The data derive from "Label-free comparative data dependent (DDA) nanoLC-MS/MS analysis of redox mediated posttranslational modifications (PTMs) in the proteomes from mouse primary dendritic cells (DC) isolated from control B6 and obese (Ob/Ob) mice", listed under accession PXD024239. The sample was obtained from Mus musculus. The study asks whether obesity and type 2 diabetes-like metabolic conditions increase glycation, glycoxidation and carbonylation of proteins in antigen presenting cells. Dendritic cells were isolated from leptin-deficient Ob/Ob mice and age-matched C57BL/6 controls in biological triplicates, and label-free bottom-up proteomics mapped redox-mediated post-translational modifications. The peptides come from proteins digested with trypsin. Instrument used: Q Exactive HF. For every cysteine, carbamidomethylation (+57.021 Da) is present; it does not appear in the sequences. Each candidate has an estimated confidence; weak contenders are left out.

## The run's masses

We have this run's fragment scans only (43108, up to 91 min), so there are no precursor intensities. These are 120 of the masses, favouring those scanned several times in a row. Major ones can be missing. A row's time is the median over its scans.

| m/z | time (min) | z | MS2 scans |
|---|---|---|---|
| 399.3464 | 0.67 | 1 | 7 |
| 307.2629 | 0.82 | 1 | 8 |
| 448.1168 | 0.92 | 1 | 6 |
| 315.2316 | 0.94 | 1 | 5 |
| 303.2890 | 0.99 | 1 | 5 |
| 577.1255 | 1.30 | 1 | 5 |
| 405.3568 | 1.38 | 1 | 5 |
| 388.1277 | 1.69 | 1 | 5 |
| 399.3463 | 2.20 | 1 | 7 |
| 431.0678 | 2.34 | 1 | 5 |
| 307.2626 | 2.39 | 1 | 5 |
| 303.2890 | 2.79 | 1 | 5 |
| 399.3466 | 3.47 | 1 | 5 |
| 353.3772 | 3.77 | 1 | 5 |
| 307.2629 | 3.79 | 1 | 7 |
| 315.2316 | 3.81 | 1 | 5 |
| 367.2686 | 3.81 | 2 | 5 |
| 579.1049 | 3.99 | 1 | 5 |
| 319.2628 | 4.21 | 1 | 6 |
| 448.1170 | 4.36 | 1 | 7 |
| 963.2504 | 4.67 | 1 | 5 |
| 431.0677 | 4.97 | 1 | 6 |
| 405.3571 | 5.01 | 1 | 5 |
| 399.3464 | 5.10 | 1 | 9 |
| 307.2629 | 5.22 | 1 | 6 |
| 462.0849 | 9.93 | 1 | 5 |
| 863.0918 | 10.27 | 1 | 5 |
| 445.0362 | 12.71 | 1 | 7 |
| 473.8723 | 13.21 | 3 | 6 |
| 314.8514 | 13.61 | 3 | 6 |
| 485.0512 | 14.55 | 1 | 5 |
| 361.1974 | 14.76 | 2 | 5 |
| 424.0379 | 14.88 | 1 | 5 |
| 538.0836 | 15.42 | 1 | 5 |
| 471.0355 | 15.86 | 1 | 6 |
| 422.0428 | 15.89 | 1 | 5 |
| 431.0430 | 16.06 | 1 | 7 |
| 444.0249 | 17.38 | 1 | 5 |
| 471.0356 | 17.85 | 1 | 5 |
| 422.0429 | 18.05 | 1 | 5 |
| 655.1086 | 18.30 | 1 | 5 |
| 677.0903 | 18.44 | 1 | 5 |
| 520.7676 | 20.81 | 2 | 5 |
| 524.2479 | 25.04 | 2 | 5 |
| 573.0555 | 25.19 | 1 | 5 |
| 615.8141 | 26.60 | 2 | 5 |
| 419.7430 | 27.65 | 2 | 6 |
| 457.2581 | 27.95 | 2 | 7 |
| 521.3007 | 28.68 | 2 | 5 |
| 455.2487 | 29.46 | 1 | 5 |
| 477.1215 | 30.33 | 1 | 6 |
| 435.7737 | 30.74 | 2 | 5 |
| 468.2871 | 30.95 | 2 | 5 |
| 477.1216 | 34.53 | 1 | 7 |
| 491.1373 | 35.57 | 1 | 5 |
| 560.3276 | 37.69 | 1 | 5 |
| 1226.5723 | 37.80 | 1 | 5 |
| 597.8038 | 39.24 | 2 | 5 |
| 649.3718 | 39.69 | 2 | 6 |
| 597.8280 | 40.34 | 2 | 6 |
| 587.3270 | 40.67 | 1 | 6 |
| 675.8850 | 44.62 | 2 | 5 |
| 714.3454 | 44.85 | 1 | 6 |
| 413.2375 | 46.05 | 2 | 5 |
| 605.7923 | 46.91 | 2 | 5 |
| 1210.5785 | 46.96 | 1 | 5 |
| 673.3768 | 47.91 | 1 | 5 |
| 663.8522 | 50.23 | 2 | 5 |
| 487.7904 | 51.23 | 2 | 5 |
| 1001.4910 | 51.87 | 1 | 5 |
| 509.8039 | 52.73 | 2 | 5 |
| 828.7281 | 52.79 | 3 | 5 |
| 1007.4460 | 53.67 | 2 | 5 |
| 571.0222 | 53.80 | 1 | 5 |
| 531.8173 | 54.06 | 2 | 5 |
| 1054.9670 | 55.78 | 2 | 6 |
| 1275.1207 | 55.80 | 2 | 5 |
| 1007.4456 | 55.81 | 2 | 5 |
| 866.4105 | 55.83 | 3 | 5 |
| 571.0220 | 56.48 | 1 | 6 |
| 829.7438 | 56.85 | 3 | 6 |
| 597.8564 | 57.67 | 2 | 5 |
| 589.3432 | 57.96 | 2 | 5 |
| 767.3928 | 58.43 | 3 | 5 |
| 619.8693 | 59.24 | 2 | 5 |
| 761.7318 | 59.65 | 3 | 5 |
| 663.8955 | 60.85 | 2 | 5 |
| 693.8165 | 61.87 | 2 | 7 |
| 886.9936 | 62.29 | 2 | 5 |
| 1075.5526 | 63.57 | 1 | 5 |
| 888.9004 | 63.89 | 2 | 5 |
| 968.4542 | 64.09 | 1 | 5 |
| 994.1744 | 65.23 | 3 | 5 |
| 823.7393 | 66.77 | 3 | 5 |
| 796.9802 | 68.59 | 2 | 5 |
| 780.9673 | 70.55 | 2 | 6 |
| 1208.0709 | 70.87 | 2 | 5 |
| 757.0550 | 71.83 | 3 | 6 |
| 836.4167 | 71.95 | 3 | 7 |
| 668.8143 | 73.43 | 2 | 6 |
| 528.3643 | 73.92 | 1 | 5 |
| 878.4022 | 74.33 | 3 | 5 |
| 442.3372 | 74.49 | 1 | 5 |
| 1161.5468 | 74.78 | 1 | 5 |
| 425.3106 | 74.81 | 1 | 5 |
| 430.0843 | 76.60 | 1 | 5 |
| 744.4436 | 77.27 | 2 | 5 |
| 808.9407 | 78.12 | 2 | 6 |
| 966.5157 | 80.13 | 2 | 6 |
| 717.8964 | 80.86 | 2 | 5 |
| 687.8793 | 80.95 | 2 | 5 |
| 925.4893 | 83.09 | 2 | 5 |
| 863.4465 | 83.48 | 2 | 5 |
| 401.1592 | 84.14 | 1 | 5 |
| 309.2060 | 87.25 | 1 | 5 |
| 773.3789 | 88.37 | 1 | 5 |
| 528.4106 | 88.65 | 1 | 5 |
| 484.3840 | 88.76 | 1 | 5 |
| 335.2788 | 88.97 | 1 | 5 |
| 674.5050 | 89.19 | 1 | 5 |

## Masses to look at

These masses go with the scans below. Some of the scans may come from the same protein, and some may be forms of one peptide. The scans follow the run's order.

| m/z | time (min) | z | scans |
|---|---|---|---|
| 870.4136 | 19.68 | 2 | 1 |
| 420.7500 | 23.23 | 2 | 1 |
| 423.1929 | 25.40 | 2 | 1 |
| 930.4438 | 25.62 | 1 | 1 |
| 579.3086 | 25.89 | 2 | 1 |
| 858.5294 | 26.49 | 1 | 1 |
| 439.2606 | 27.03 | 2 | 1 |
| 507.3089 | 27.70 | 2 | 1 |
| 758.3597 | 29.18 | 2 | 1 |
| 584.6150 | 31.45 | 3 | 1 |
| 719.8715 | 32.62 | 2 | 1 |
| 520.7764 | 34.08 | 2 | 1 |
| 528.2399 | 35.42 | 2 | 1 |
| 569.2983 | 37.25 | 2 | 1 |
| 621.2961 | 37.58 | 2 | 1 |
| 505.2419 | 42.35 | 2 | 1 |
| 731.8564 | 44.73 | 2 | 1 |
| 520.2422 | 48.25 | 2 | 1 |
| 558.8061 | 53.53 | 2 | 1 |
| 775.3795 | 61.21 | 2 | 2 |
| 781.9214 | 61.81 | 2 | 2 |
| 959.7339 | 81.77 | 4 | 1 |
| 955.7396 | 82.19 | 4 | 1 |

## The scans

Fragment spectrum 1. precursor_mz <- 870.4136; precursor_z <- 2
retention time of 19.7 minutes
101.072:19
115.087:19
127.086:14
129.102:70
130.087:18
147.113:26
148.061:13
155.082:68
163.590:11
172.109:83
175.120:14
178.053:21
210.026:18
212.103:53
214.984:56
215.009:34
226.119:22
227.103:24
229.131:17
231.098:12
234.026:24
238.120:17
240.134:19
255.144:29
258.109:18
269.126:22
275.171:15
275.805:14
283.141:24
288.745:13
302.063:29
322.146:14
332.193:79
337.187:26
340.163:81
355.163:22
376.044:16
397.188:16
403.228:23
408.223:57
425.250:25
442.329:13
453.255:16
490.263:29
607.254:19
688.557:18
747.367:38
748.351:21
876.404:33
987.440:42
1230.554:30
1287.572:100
Ions assigned: 147.113 -> y1; 275.171 -> y2; 332.193 -> y3; 403.228 -> y4; 490.263 -> y5; 747.367 -> y7; 876.404 -> y8; 1230.554 -> y11; 1287.572 -> y12; 129.102 -> y1-H2O; 130.087 -> y1-NH3; 987.440 -> y9-NH3; 748.351 -> y15-NH3 2+; 212.103 -> int GGP; 226.119 -> int PGA; 269.126 -> int GGPG; 283.141 -> int GPGA; 355.163 -> int PEQ; 101.072 -> Q immonium
Proposed peptides:
- LGGPGAGPEQEEQSAGQK	99%
Source protein: Hypoxia up-regulated protein 1 (Hyou1, Q9JKR6)

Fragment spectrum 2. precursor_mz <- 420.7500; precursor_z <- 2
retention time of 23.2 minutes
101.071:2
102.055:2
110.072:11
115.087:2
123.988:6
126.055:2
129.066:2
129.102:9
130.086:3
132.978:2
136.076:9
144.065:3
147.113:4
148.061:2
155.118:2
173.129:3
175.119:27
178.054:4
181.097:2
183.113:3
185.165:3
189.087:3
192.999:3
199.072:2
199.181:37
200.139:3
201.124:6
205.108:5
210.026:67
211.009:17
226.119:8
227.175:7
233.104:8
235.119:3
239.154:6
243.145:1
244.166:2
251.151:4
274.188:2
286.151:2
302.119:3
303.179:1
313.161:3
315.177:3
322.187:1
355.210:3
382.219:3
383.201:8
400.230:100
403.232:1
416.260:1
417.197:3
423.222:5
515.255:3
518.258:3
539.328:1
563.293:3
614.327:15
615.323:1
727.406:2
Ions assigned: 175.119 -> y1; 303.179 -> y2; 400.230 -> y3; 515.255 -> y4; 614.327 -> y5; 727.406 -> y6; 227.175 -> b2; 286.151 -> y2-NH3; 382.219 -> y3-H2O; 383.201 -> y3-NH3; 199.181 -> a2; 226.119 -> int PQ; 101.071 -> Q immonium
Proposed peptides:
- LIVDPQR	99%
Source protein: Hypoxia up-regulated protein 1 (Hyou1, Q9JKR6)

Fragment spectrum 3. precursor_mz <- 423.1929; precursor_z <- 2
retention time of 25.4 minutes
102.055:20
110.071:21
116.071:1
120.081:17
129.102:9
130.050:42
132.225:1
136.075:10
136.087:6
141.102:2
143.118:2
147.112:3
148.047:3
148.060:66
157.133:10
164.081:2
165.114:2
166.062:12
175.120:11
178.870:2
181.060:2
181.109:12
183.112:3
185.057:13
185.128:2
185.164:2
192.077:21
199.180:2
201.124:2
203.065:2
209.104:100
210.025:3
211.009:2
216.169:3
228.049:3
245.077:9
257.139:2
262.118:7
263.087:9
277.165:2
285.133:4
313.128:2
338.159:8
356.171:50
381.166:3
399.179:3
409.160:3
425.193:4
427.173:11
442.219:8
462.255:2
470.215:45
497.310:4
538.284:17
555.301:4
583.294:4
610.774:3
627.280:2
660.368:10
Ions assigned: 148.060 -> y1; 263.087 -> y2; 209.104 -> b2; 356.171 -> b3; 470.215 -> b4; 583.294 -> b5; 130.050 -> y1-H2O; 245.077 -> y2-H2O; 338.159 -> b3-H2O; 181.109 -> a2; 442.219 -> a4; 555.301 -> a5; 257.139 -> int HF-CO; 262.118 -> int FN; 285.133 -> int HF; 399.179 -> int HFN; 102.055 -> E immonium; 110.071 -> H immonium; 120.081 -> F immonium
Proposed peptides:
- AHFNLDE	95%
Source protein: Hypoxia up-regulated protein 1 (Hyou1, Q9JKR6)

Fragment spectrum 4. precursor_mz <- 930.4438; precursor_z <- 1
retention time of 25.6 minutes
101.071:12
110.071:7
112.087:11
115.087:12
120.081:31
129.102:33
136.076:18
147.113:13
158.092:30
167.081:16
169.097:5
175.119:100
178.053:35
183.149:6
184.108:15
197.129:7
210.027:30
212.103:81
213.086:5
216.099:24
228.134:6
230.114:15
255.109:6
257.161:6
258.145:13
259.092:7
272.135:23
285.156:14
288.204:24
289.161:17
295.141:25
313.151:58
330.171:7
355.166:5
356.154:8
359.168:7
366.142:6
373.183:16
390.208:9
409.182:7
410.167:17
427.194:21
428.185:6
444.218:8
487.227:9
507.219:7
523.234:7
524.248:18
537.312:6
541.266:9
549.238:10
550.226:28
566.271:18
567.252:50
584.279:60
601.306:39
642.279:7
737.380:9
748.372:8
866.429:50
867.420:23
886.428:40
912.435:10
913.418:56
Ions assigned: 175.119 -> y1; 289.161 -> y2; 390.208 -> y3; 601.306 -> y5; 748.372 -> y6; 427.194 -> b4; 642.279 -> b6; 487.227 -> y4-NH3; 584.279 -> y5-NH3; 409.182 -> b4-H2O; 410.167 -> b4-NH3; 523.234 -> b5-H2O; 912.435 -> precursor-H2O; 913.418 -> precursor-NH3; 295.141 -> int PNT-H2O; 313.151 -> int PNT; 359.168 -> int FPN; 101.071 -> Q immonium; 112.087 -> R-NH3 immonium; 120.081 -> F immonium
Proposed peptides:
- [-17.0265]-QAFPNTNR	99%
Source protein: Elongation factor 1-gamma (Eef1g, Q9D8N0)

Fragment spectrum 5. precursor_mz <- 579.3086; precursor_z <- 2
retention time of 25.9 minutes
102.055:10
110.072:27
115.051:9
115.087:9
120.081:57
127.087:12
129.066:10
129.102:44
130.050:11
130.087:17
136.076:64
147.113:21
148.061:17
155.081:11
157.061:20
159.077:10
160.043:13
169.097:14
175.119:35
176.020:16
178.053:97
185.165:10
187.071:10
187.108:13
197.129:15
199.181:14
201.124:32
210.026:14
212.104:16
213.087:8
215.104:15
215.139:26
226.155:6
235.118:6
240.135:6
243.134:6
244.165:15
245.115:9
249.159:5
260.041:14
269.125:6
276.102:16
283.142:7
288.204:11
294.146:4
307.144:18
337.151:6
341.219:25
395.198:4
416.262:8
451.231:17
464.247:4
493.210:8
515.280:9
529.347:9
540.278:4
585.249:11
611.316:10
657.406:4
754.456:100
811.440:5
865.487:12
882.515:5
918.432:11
Ions assigned: 175.119 -> y1; 288.204 -> y2; 416.262 -> y3; 529.347 -> y4; 657.406 -> y5; 754.456 -> y6; 882.515 -> y7; 515.280 -> y8 2+; 129.066 -> b2; 276.102 -> b3; 865.487 -> y7-NH3; 212.104 -> b3-CH4SO
Proposed peptides:
- AGM[+15.9949]QPQLQIR	99%
Source protein: Hypoxia up-regulated protein 1 (Hyou1, Q9JKR6)

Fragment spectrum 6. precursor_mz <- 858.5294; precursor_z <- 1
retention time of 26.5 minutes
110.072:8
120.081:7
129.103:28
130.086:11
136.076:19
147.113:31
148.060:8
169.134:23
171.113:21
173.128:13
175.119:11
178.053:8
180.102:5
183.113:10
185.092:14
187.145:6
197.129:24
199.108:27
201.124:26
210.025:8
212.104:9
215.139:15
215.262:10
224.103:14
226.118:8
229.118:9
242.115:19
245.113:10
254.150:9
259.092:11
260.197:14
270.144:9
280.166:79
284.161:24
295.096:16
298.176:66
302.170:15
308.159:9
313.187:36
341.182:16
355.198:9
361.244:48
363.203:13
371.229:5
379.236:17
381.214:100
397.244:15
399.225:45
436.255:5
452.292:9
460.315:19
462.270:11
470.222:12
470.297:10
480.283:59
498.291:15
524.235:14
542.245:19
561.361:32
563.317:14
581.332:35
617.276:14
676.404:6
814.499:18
Ions assigned: 147.113 -> y1; 260.197 -> y2; 361.244 -> y3; 460.315 -> y4; 561.361 -> y5; 199.108 -> b2; 298.176 -> b3; 399.225 -> b4; 498.291 -> b5; 129.103 -> y1-H2O; 381.214 -> b4-H2O; 480.283 -> b5-H2O; 581.332 -> b6-H2O; 171.113 -> a2; 371.229 -> a4; 470.297 -> a5; 169.134 -> int PV-CO; 173.128 -> int VT-CO; 183.113 -> int VT-H2O; 187.145 -> int TL-CO; 197.129 -> int PV; 201.124 -> int VT; 215.139 -> int TL; 284.161 -> int TVT-H2O; 302.170 -> int TVT; 397.244 -> int PVTV
Proposed peptides:
- TPVTVTLK	99%
Source protein: Hypoxia up-regulated protein 1 (Hyou1, Q9JKR6)

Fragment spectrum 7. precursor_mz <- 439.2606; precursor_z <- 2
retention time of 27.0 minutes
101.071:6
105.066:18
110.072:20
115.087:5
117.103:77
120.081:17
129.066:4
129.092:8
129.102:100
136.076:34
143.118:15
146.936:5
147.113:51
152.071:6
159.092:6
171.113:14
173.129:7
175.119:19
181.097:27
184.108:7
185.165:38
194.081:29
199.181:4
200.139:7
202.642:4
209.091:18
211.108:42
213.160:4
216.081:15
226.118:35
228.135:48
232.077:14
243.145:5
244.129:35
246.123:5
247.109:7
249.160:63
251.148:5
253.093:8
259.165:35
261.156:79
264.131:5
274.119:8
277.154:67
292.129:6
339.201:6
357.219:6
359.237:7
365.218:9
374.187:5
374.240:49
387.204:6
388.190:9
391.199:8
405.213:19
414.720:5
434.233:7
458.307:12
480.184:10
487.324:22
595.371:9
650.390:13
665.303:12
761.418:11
Ions assigned: 147.113 -> y1; 261.156 -> y2; 374.240 -> y3; 487.324 -> y4; 650.390 -> y5; 228.135 -> b2; 391.199 -> b3; 129.102 -> y1-H2O; 243.145 -> y2-H2O; 244.129 -> y2-NH3; 761.418 -> y6-NH3; 211.108 -> b2-NH3; 200.139 -> a2; 405.213 -> int QYL; 101.071 -> Q immonium; 136.076 -> Y immonium
Proposed peptides:
- VQYLLNK	98%
Source protein: Hypoxia up-regulated protein 1 (Hyou1, Q9JKR6)

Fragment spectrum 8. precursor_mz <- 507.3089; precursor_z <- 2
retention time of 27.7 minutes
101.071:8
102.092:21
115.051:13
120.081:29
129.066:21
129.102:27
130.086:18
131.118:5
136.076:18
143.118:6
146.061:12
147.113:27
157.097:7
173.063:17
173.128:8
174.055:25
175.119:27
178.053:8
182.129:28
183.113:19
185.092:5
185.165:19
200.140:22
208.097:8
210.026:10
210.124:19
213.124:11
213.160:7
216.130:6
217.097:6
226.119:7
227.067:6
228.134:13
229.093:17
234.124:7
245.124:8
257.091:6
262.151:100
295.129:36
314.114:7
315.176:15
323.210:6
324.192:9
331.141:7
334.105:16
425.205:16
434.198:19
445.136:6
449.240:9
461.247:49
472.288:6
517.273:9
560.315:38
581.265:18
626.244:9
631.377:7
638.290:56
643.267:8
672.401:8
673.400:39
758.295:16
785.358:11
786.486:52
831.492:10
Ions assigned: 175.119 -> y1; 461.247 -> y5; 560.315 -> y6; 673.400 -> y7; 786.486 -> y8; 228.134 -> b2; 210.124 -> b2-H2O; 323.210 -> b3-H2O; 324.192 -> b3-NH3; 101.071 -> a1; 200.140 -> a2
Proposed peptides:
- QVILVGGATR	99%
Source protein: Hypoxia up-regulated protein 1 (Hyou1, Q9JKR6)

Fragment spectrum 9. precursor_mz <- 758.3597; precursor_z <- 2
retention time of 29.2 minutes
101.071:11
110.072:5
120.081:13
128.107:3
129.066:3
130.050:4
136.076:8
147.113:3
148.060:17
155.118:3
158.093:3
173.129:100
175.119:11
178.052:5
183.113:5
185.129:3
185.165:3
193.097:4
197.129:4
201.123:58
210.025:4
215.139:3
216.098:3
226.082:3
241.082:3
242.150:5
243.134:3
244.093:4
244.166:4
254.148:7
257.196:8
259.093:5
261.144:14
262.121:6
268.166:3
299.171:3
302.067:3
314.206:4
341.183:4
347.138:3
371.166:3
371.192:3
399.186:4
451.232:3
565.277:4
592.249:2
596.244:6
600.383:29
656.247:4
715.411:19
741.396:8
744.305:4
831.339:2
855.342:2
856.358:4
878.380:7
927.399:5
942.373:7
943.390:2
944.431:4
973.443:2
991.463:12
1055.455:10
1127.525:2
Ions assigned: 148.060 -> y1; 261.144 -> y2; 201.123 -> b2; 314.206 -> b3; 1127.525 -> b11; 130.050 -> y1-H2O; 243.134 -> y2-H2O; 371.192 -> y3-H2O; 183.113 -> b2-H2O; 173.129 -> a2; 242.150 -> int QI; 347.138 -> int M[+15.9949]AQ; 101.071 -> Q immonium; 110.072 -> H immonium
Proposed peptides:
- TVLSANADHM[+15.9949]AQIE	55%
- other	45%
Source protein: Hypoxia up-regulated protein 1 (Hyou1, Q9JKR6), if the peptide is right

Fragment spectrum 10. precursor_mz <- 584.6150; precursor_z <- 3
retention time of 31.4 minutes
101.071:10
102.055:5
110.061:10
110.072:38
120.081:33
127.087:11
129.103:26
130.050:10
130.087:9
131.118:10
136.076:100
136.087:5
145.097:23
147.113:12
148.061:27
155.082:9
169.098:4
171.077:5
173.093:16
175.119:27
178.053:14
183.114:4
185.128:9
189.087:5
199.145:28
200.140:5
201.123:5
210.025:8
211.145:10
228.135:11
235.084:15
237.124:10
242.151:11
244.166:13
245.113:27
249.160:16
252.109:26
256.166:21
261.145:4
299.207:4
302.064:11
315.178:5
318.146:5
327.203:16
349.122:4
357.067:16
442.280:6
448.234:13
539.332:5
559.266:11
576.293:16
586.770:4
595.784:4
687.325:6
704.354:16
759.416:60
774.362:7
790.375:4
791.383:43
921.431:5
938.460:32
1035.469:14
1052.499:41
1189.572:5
Ions assigned: 175.119 -> y1; 448.234 -> y3; 576.293 -> y4; 704.354 -> y5; 791.383 -> y6; 938.460 -> y7; 1052.499 -> y8; 1189.572 -> y9; 790.375 -> y12 2+; 173.093 -> b2; 559.266 -> y4-NH3; 687.325 -> y5-NH3; 774.362 -> y6-NH3; 921.431 -> y7-NH3; 1035.469 -> y8-NH3; 586.770 -> y9-NH3 2+; 155.082 -> b2-H2O; 318.146 -> b3-H2O; 145.097 -> a2; 200.140 -> int IN-CO; 228.135 -> int IN; 252.109 -> int NH; 101.071 -> Q immonium; 110.072 -> H immonium; 120.081 -> F immonium; 136.076 -> Y immonium
Proposed peptides:
- ATYINHNFSQQCLR	99%
Source protein: Eukaryotic translation initiation factor 3 subunit D (Eif3d, O70194)

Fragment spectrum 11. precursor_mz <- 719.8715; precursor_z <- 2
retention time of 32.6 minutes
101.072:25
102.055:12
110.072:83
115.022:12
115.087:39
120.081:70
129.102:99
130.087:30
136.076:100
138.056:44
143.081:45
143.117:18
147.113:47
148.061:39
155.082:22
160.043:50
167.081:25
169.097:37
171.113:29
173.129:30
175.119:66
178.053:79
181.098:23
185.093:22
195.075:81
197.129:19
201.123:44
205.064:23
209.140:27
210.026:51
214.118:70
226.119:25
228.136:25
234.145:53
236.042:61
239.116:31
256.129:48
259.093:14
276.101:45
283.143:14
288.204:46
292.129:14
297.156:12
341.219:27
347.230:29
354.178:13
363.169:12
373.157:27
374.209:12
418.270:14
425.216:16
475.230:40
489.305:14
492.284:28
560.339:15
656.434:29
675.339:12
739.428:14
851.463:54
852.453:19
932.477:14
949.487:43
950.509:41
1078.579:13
Ions assigned: 147.113 -> y1; 234.145 -> y2; 347.230 -> y3; 418.270 -> y4; 489.305 -> y5; 560.339 -> y6; 851.463 -> y8; 1078.579 -> y11; 143.081 -> b2; 214.118 -> b3; 129.102 -> y1-H2O; 130.087 -> y1-NH3; 675.339 -> y14-H2O 2+; 297.156 -> b4-CH4SO; 354.178 -> b5-CH4SO; 425.216 -> b6-CH4SO; 115.087 -> a2; 228.136 -> int GAV; 276.101 -> int AM[+15.9949]G; 363.169 -> int YQA; 101.072 -> Q immonium; 136.076 -> Y immonium
Proposed peptides:
- AAAM[+15.9949]GAVYQAAALSK	99%
Source protein: Hypoxia up-regulated protein 1 (Hyou1, Q9JKR6)

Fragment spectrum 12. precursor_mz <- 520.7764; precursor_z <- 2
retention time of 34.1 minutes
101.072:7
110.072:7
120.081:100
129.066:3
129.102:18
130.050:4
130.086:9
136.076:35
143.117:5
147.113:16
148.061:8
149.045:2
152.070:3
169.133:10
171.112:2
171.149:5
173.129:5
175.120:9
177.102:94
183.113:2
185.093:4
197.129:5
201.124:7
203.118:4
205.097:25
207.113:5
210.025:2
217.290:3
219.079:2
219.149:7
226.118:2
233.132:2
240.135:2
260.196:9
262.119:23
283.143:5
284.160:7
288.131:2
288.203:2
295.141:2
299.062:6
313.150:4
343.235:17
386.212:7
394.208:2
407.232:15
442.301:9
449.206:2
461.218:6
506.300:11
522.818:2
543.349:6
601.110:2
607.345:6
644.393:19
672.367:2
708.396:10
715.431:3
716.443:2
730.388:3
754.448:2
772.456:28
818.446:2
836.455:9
Ions assigned: 147.113 -> y1; 260.196 -> y2; 407.232 -> y3; 506.300 -> y4; 607.345 -> y5; 708.396 -> y6; 836.455 -> y8; 205.097 -> b2; 262.119 -> b3; 129.102 -> y1-H2O; 130.086 -> y1-NH3; 343.235 -> y3-CH4SO; 442.301 -> y4-CH4SO; 543.349 -> y5-CH4SO; 715.431 -> y7-CH4SO; 772.456 -> y8-CH4SO; 818.446 -> y8-H2O; 177.102 -> a2; 101.072 -> int GA-CO; 129.066 -> int GA; 173.129 -> int TV-CO; 183.113 -> int TV-H2O; 201.124 -> int TV; 449.206 -> int TTVM[+15.9949]; 120.081 -> F immonium
Proposed peptides:
- GFGATTVM[+15.9949]LK	99%
Source protein: Hypoxia up-regulated protein 1 (Hyou1, Q9JKR6)

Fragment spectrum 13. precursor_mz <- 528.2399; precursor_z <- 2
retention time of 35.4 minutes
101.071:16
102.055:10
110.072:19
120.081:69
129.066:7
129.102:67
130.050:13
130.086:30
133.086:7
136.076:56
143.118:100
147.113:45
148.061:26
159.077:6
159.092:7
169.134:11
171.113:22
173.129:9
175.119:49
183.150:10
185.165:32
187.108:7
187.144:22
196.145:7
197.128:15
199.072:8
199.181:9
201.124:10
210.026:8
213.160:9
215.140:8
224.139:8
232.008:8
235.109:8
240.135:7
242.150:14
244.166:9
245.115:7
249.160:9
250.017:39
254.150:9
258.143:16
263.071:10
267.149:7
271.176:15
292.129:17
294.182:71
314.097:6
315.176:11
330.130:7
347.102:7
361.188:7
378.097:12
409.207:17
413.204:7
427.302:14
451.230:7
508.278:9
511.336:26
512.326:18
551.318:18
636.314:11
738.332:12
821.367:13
Ions assigned: 147.113 -> y1; 294.182 -> y2; 409.207 -> y3; 508.278 -> y4; 738.332 -> y6; 171.113 -> b2; 129.102 -> y1-H2O; 130.086 -> y1-NH3; 821.367 -> y7-CH4SO; 254.150 -> b3-CH4SO; 143.118 -> a2; 330.130 -> int DDV; 378.097 -> int M[+15.9949]DD; 120.081 -> F immonium
Proposed peptides:
- GLM[+15.9949]DDVDFK	99%
Source protein: Hypoxia up-regulated protein 1 (Hyou1, Q9JKR6)

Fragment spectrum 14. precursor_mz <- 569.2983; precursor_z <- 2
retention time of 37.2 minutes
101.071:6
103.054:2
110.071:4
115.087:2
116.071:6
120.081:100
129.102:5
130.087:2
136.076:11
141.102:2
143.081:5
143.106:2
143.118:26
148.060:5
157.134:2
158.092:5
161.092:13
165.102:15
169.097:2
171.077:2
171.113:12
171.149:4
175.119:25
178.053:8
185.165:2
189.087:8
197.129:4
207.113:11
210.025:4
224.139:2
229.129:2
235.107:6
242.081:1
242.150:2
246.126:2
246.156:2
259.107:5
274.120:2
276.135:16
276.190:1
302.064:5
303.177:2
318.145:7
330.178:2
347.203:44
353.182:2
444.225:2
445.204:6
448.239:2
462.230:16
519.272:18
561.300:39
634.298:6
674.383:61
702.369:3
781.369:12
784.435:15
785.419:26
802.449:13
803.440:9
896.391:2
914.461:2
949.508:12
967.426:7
Ions assigned: 175.119 -> y1; 246.156 -> y2; 347.203 -> y3; 462.230 -> y4; 561.300 -> y5; 674.383 -> y6; 802.449 -> y7; 949.508 -> y8; 189.087 -> b2; 158.092 -> y1-NH3; 229.129 -> y2-NH3; 330.178 -> y3-NH3; 444.225 -> y4-H2O; 445.204 -> y4-NH3; 784.435 -> y7-H2O; 785.419 -> y7-NH3; 171.077 -> b2-H2O; 318.145 -> b3-H2O; 161.092 -> a2; 207.113 -> int SF-CO; 235.107 -> int SF; 242.150 -> int QL; 276.135 -> int FQ; 101.071 -> Q immonium; 120.081 -> F immonium
Proposed peptides:
- TSFQLVDTAR	99%
Source protein: Eukaryotic translation initiation factor 3 subunit D (Eif3d, O70194)

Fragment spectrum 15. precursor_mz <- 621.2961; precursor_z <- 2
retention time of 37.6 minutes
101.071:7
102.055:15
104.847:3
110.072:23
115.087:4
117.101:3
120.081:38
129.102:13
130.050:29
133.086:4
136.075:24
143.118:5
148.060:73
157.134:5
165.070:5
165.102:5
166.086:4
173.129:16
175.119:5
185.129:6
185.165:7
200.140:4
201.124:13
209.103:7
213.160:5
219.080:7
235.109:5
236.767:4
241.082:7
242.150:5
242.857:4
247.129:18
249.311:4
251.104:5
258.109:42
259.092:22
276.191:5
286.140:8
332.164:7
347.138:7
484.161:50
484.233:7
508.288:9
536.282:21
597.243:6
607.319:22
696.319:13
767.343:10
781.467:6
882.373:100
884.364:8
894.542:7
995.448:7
Ions assigned: 148.060 -> y1; 247.129 -> y2; 286.140 -> b3; 536.282 -> b5; 607.319 -> b6; 767.343 -> b7; 882.373 -> b8; 130.050 -> y1-H2O; 508.288 -> a5; 185.165 -> int VI-CO; 209.103 -> int HA; 213.160 -> int VI; 484.161 -> int HACD; 102.055 -> E immonium; 110.072 -> H immonium
Proposed peptides:
- ADVIHACDIVE	99%
Source protein: Phenylalanine--tRNA ligase beta subunit (Farsb, Q9WUA2)

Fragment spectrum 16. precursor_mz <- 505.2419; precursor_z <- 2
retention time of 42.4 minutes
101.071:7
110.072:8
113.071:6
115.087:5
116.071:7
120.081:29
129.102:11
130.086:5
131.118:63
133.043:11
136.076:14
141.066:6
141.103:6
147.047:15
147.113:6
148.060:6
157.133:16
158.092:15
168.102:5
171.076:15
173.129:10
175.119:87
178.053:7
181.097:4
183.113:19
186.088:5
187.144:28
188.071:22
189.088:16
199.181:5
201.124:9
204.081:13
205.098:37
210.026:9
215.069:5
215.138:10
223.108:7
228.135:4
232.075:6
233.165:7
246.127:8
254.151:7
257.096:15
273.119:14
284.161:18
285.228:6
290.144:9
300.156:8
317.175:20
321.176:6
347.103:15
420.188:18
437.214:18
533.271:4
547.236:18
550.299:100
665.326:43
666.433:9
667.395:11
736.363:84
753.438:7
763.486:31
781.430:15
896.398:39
Ions assigned: 175.119 -> y1; 290.144 -> y2; 437.214 -> y3; 550.299 -> y4; 665.326 -> y5; 736.363 -> y6; 896.398 -> y7; 158.092 -> y1-NH3; 273.119 -> y2-NH3; 420.188 -> y3-NH3; 533.271 -> y4-NH3; 246.127 -> a2; 204.081 -> int CA-CO; 232.075 -> int CA; 300.156 -> int ADL; 347.103 -> int CAD; 120.081 -> F immonium; 133.043 -> C(cam) immonium
Proposed peptides:
- LCADLFDR	99%
Source protein: Hypoxia up-regulated protein 1 (Hyou1, Q9JKR6)

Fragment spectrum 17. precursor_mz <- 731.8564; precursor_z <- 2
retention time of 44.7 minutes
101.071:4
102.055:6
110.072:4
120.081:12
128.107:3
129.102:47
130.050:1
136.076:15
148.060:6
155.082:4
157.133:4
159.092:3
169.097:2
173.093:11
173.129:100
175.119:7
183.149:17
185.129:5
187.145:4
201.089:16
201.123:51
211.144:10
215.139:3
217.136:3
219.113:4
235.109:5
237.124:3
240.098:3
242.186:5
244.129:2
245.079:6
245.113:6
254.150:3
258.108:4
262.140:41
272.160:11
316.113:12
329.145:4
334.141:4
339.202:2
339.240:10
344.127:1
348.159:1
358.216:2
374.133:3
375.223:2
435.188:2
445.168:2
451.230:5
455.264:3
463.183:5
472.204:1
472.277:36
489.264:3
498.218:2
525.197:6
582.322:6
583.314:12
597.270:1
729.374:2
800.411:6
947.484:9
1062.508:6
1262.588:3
Ions assigned: 262.140 -> y2; 375.223 -> y3; 472.277 -> y4; 729.374 -> y6; 800.411 -> y7; 947.484 -> y8; 1062.508 -> y9; 1262.588 -> y11; 201.123 -> b2; 272.160 -> b3; 244.129 -> y2-H2O; 245.113 -> y2-NH3; 582.322 -> y5-H2O; 583.314 -> y5-NH3; 254.150 -> b3-H2O; 498.218 -> b5-H2O; 173.129 -> a2; 157.133 -> int LA-CO; 173.093 -> int AE-CO; 183.149 -> int PI-CO; 185.129 -> int LA; 201.089 -> int AE; 211.144 -> int PI; 219.113 -> int FA; 240.098 -> int EQ-H2O; 242.186 -> int IK; 245.079 -> int ED; 258.108 -> int EQ; 316.113 -> int AED; 329.145 -> int AEQ; 334.141 -> int DFA; 339.202 -> int QPI; 339.240 -> int PIK; 463.183 -> int AEDF; 101.071 -> Q immonium; 102.055 -> E immonium; 120.081 -> F immonium
Proposed peptides:
- SLAEDFAEQPIKD	99%
Source protein: Hypoxia up-regulated protein 1 (Hyou1, Q9JKR6)

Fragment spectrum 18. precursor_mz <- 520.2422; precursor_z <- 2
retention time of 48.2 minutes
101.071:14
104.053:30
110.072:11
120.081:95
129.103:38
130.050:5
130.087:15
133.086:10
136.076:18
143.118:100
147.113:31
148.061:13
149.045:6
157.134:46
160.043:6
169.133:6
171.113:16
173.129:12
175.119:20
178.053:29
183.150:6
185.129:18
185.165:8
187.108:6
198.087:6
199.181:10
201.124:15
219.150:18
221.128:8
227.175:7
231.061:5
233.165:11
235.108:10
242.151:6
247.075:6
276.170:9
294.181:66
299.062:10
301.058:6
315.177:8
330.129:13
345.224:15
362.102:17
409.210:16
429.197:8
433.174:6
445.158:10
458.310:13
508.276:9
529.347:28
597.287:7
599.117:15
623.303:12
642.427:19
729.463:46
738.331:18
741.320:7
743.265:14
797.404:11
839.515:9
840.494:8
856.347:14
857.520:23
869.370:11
Against scan 13, this peptide measures about 16.00 Da lighter. Recurring here: that scan's b2, y1, y2, y3, y4 and y6.
Ions assigned: 147.113 -> y1; 294.181 -> y2; 409.210 -> y3; 508.276 -> y4; 623.303 -> y5; 738.331 -> y6; 869.370 -> y7; 171.113 -> b2; 129.103 -> y1-H2O; 130.087 -> y1-NH3; 276.170 -> y2-H2O; 143.118 -> a2; 330.129 -> int DDV; 362.102 -> int MDD; 445.158 -> int DDVD; 104.053 -> M immonium; 120.081 -> F immonium
Proposed peptides:
- GLMDDVDFK	99%
Source protein: Hypoxia up-regulated protein 1 (Hyou1, Q9JKR6)

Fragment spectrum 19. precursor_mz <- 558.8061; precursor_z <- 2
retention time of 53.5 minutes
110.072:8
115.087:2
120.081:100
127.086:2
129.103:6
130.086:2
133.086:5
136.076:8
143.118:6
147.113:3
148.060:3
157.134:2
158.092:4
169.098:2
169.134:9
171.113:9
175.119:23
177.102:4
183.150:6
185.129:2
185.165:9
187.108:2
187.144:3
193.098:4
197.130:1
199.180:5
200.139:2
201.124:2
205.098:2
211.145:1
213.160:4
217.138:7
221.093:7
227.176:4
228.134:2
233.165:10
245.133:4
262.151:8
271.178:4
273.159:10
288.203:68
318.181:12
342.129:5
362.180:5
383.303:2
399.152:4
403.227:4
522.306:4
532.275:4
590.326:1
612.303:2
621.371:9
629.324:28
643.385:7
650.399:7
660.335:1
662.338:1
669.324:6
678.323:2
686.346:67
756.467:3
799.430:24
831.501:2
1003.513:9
Ions assigned: 175.119 -> y1; 288.203 -> y2; 403.227 -> y3; 532.275 -> y4; 629.324 -> y5; 686.346 -> y6; 799.430 -> y7; 1003.513 -> y9; 171.113 -> b2; 318.181 -> b3; 158.092 -> y1-NH3; 271.178 -> y2-NH3; 612.303 -> y5-NH3; 669.324 -> y6-NH3; 143.118 -> a2; 177.102 -> int GF-CO; 205.098 -> int GF; 342.129 -> int PED; 399.152 -> int GPED; 120.081 -> F immonium
Proposed peptides:
- LGFLGPEDLR	99%
Source protein: Hypoxia up-regulated protein 1 (Hyou1, Q9JKR6)

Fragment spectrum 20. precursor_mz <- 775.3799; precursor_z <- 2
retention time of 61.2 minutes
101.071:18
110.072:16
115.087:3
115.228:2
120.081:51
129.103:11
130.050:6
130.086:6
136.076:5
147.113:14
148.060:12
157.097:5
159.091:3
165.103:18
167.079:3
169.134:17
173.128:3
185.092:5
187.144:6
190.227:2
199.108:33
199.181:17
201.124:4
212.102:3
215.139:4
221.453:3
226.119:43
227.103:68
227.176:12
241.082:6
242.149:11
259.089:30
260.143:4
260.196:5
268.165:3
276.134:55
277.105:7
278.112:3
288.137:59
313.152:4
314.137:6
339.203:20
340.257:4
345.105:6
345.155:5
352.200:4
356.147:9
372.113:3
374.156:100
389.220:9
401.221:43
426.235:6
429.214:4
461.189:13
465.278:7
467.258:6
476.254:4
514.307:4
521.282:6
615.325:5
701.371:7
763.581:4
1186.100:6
Ions assigned: 148.060 -> y1; 277.105 -> y2; 374.156 -> y3; 461.189 -> y4; 276.134 -> b2; 389.220 -> b3; 476.254 -> b4; 701.371 -> b6; 130.050 -> y1-H2O; 259.089 -> y2-H2O; 356.147 -> y3-H2O; 313.152 -> int SPQ; 314.137 -> int SPE; 339.203 -> int PQL; 426.235 -> int QISP; 101.071 -> Q immonium; 120.081 -> F immonium
Proposed peptides:
- FQISPQLQFSPEE	99%
Source protein: Hypoxia up-regulated protein 1 (Hyou1, Q9JKR6)

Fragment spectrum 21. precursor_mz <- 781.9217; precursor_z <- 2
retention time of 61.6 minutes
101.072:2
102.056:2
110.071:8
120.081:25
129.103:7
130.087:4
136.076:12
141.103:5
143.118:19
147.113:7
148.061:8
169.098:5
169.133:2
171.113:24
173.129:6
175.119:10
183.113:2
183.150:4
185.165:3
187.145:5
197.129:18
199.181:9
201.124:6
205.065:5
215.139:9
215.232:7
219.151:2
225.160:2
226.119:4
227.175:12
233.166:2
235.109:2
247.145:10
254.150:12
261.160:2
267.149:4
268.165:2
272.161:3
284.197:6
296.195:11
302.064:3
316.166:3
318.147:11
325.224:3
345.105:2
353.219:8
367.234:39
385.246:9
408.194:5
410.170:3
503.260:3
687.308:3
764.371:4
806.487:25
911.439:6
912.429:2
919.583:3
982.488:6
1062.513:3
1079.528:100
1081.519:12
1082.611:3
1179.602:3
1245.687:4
Ions assigned: 175.119 -> y1; 503.260 -> y4; 764.371 -> y6; 911.439 -> y7; 1079.528 -> y9; 171.113 -> b2; 284.197 -> b3; 385.246 -> b4; 367.234 -> b4-H2O; 143.118 -> a2; 141.103 -> int PA-CO; 169.098 -> int PA; 169.133 -> int VP-CO; 173.129 -> int TV-CO; 183.113 -> int TV-H2O; 187.145 -> int IT-CO; 197.129 -> int VP; 201.124 -> int TV; 215.139 -> int IT; 268.165 -> int VPA; 316.166 -> int PAF; 101.072 -> Q immonium; 102.056 -> E immonium; 120.081 -> F immonium
Proposed peptides:
- AVITVPAFFNQAER	99%
Source protein: Hypoxia up-regulated protein 1 (Hyou1, Q9JKR6)

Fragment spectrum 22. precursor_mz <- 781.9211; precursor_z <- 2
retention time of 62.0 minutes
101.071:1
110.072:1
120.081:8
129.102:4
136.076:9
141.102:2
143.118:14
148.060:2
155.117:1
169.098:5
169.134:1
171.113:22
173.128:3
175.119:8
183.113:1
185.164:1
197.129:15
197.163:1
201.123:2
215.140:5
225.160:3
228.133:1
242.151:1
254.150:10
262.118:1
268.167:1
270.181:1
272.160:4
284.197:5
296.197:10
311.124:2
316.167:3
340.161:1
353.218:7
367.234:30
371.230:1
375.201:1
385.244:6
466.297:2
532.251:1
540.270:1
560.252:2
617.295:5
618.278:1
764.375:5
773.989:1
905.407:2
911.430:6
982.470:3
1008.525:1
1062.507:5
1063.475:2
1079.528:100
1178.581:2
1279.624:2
Same precursor as scan 21 and at about the same time. Recurring here: that scan's b2, b3, b4, y1, y6, y7 and y9.
Ions assigned: 175.119 -> y1; 375.201 -> y3; 617.295 -> y5; 764.375 -> y6; 911.430 -> y7; 982.470 -> y8; 1079.528 -> y9; 540.270 -> y9 2+; 1178.581 -> y10; 1279.624 -> y11; 171.113 -> b2; 284.197 -> b3; 385.244 -> b4; 1062.507 -> y9-NH3; 367.234 -> b4-H2O; 466.297 -> b5-H2O; 143.118 -> a2; 141.102 -> int PA-CO; 169.098 -> int PA; 169.134 -> int VP-CO; 173.128 -> int TV-CO; 183.113 -> int TV-H2O; 197.129 -> int VP; 201.123 -> int TV; 215.140 -> int IT; 262.118 -> int FN; 268.167 -> int VPA; 316.167 -> int PAF; 101.071 -> Q immonium; 120.081 -> F immonium
Proposed peptides:
- AVITVPAFFNQAER	99%
Source protein: Hypoxia up-regulated protein 1 (Hyou1, Q9JKR6)

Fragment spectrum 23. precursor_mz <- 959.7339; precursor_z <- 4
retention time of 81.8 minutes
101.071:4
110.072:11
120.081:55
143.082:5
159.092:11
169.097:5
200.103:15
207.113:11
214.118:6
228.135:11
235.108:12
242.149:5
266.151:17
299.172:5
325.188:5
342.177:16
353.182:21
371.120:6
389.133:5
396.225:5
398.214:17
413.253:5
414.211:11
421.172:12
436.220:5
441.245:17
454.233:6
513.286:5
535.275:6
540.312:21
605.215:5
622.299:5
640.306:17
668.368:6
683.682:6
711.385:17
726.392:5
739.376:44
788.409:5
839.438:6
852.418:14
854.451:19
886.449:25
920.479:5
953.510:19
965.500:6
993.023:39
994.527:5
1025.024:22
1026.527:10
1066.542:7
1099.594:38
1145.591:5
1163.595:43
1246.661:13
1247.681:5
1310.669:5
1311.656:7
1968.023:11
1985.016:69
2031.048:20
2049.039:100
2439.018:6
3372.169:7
Ions assigned: 398.214 -> y3; 535.275 -> y4; 852.418 -> y7; 965.500 -> y8; 1066.542 -> y9; 1163.595 -> y10; 1310.669 -> y11; 2049.039 -> y18; 1025.024 -> y18 2+; 683.682 -> y18 3+; 143.082 -> b2; 214.118 -> b3; 342.177 -> b4; 441.245 -> b5; 540.312 -> b6; 668.368 -> b7; 854.451 -> b8; 953.510 -> b9; 1099.594 -> y10-CH4SO; 1145.591 -> y10-H2O; 1246.661 -> y11-CH4SO; 2031.048 -> y18-H2O; 993.023 -> y18-CH4SO 2+; 413.253 -> a5; 169.097 -> int PA; 200.103 -> int AQ; 207.113 -> int SF-CO; 228.135 -> int QV; 235.108 -> int SF; 266.151 -> int PPA; 299.172 -> int AQV; 353.182 -> int PPAS; 414.211 -> int VQW; 421.172 -> int SFAD; 640.306 -> int PPASTW; 101.071 -> Q immonium; 110.072 -> H immonium; 120.081 -> F immonium; 159.092 -> W immonium
Proposed peptides:
- AAAQVVQWVSFADSDIVPPASTWVFPTLGIM[+15.9949]HHNK	90%
Source protein: Elongation factor 1-gamma (Eef1g, Q9D8N0)

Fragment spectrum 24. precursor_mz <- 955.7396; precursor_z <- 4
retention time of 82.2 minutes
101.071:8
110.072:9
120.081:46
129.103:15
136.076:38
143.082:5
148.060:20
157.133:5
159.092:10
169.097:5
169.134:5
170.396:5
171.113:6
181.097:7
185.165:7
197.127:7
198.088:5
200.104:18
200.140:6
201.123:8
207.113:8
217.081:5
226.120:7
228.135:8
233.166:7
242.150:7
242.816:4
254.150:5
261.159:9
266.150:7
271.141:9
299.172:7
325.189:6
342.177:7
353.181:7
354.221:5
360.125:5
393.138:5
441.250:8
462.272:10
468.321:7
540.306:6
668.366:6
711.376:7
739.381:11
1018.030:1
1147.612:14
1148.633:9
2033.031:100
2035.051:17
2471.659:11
Compared with scan 23, the neutral mass is about 15.98 Da lighter. The peaks in common include scan 23's b2, b4, b5, b6 and b7. Shifted by that mass: that scan's y10 to 1147.612, y18 to 2033.031.
Ions assigned: 261.159 -> y2; 1147.612 -> y10; 2033.031 -> y18; 711.376 -> y19 3+; 143.082 -> b2; 342.177 -> b4; 441.250 -> b5; 540.306 -> b6; 668.366 -> b7; 129.103 -> y1-H2O; 2035.051 -> b20-H2O; 169.097 -> int PA; 169.134 -> int VP-CO; 171.113 -> int LG; 197.127 -> int VP; 200.104 -> int AQ; 200.140 -> int QV-CO; 228.135 -> int QV; 266.150 -> int PPA; 271.141 -> int AAQ; 299.172 -> int AQV; 353.181 -> int PPAS; 101.071 -> Q immonium; 110.072 -> H immonium; 120.081 -> F immonium; 159.092 -> W immonium
Proposed peptides:
- AAAQVVQWVSFADSDIVPPASTWVFPTLGIMHHNK	90%
Source protein: Elongation factor 1-gamma (Eef1g, Q9D8N0)

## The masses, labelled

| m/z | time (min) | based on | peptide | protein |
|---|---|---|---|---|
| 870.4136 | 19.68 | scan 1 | LGGPGAGPEQEEQSAGQK | Hyou1 |
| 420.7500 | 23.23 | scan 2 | LIVDPQR | Hyou1 |
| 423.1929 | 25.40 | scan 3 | AHFNLDE | Hyou1 |
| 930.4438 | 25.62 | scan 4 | [-17.0265]-QAFPNTNR | Eef1g |
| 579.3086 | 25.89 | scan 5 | AGM[+15.9949]QPQLQIR | Hyou1 |
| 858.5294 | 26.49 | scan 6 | TPVTVTLK | Hyou1 |
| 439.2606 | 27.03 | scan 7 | VQYLLNK | Hyou1 |
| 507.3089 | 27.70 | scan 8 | QVILVGGATR | Hyou1 |
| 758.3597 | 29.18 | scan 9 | TVLSANADHM[+15.9949]AQIE (uncertain) | Hyou1, if the peptide is right |
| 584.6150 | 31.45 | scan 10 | ATYINHNFSQQCLR | Eif3d |
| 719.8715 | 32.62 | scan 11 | AAAM[+15.9949]GAVYQAAALSK | Hyou1 |
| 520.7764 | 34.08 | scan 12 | GFGATTVM[+15.9949]LK | Hyou1 |
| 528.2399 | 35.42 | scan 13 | GLM[+15.9949]DDVDFK | Hyou1 |
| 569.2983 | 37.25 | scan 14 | TSFQLVDTAR | Eif3d |
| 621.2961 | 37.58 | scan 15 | ADVIHACDIVE | Farsb |
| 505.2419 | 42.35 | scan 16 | LCADLFDR | Hyou1 |
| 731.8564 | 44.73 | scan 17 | SLAEDFAEQPIKD | Hyou1 |
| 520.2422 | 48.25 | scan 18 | GLMDDVDFK | Hyou1 |
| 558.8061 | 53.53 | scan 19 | LGFLGPEDLR | Hyou1 |
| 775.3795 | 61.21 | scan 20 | FQISPQLQFSPEE | Hyou1 |
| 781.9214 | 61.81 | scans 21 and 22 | AVITVPAFFNQAER | Hyou1 |
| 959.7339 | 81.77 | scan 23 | AAAQVVQWVSFADSDIVPPASTWVFPTLGIM[+15.9949]HHNK | Eef1g |
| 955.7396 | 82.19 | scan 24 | AAAQVVQWVSFADSDIVPPASTWVFPTLGIMHHNK | Eef1g |

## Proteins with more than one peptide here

- Scans 1, 2, 3, 5, 6, 7, 8, 11, 12, 13, 16, 17, 18, 19, 20, 21 and 22: 15 peptides of Hypoxia up-regulated protein 1 (Hyou1, Q9JKR6). These scans cover residues 68-75, 125-131, 136-148, 159-185, 253-262, 332-340, 351-358, 379-388, 414-428, 500-509, 541-547, 786-795, 902-908 and 974-991 of its 999 residues. Scan 9 may belong here too.
- Scans 4, 23 and 24: 2 peptides of Elongation factor 1-gamma (Eef1g, Q9D8N0). These scans cover residues 91-125 and 182-189 of its 437 residues.
- Scans 10 and 14: 2 peptides of Eukaryotic translation initiation factor 3 subunit D (Eif3d, O70194). These scans cover residues 78-87 and 316-329 of its 548 residues.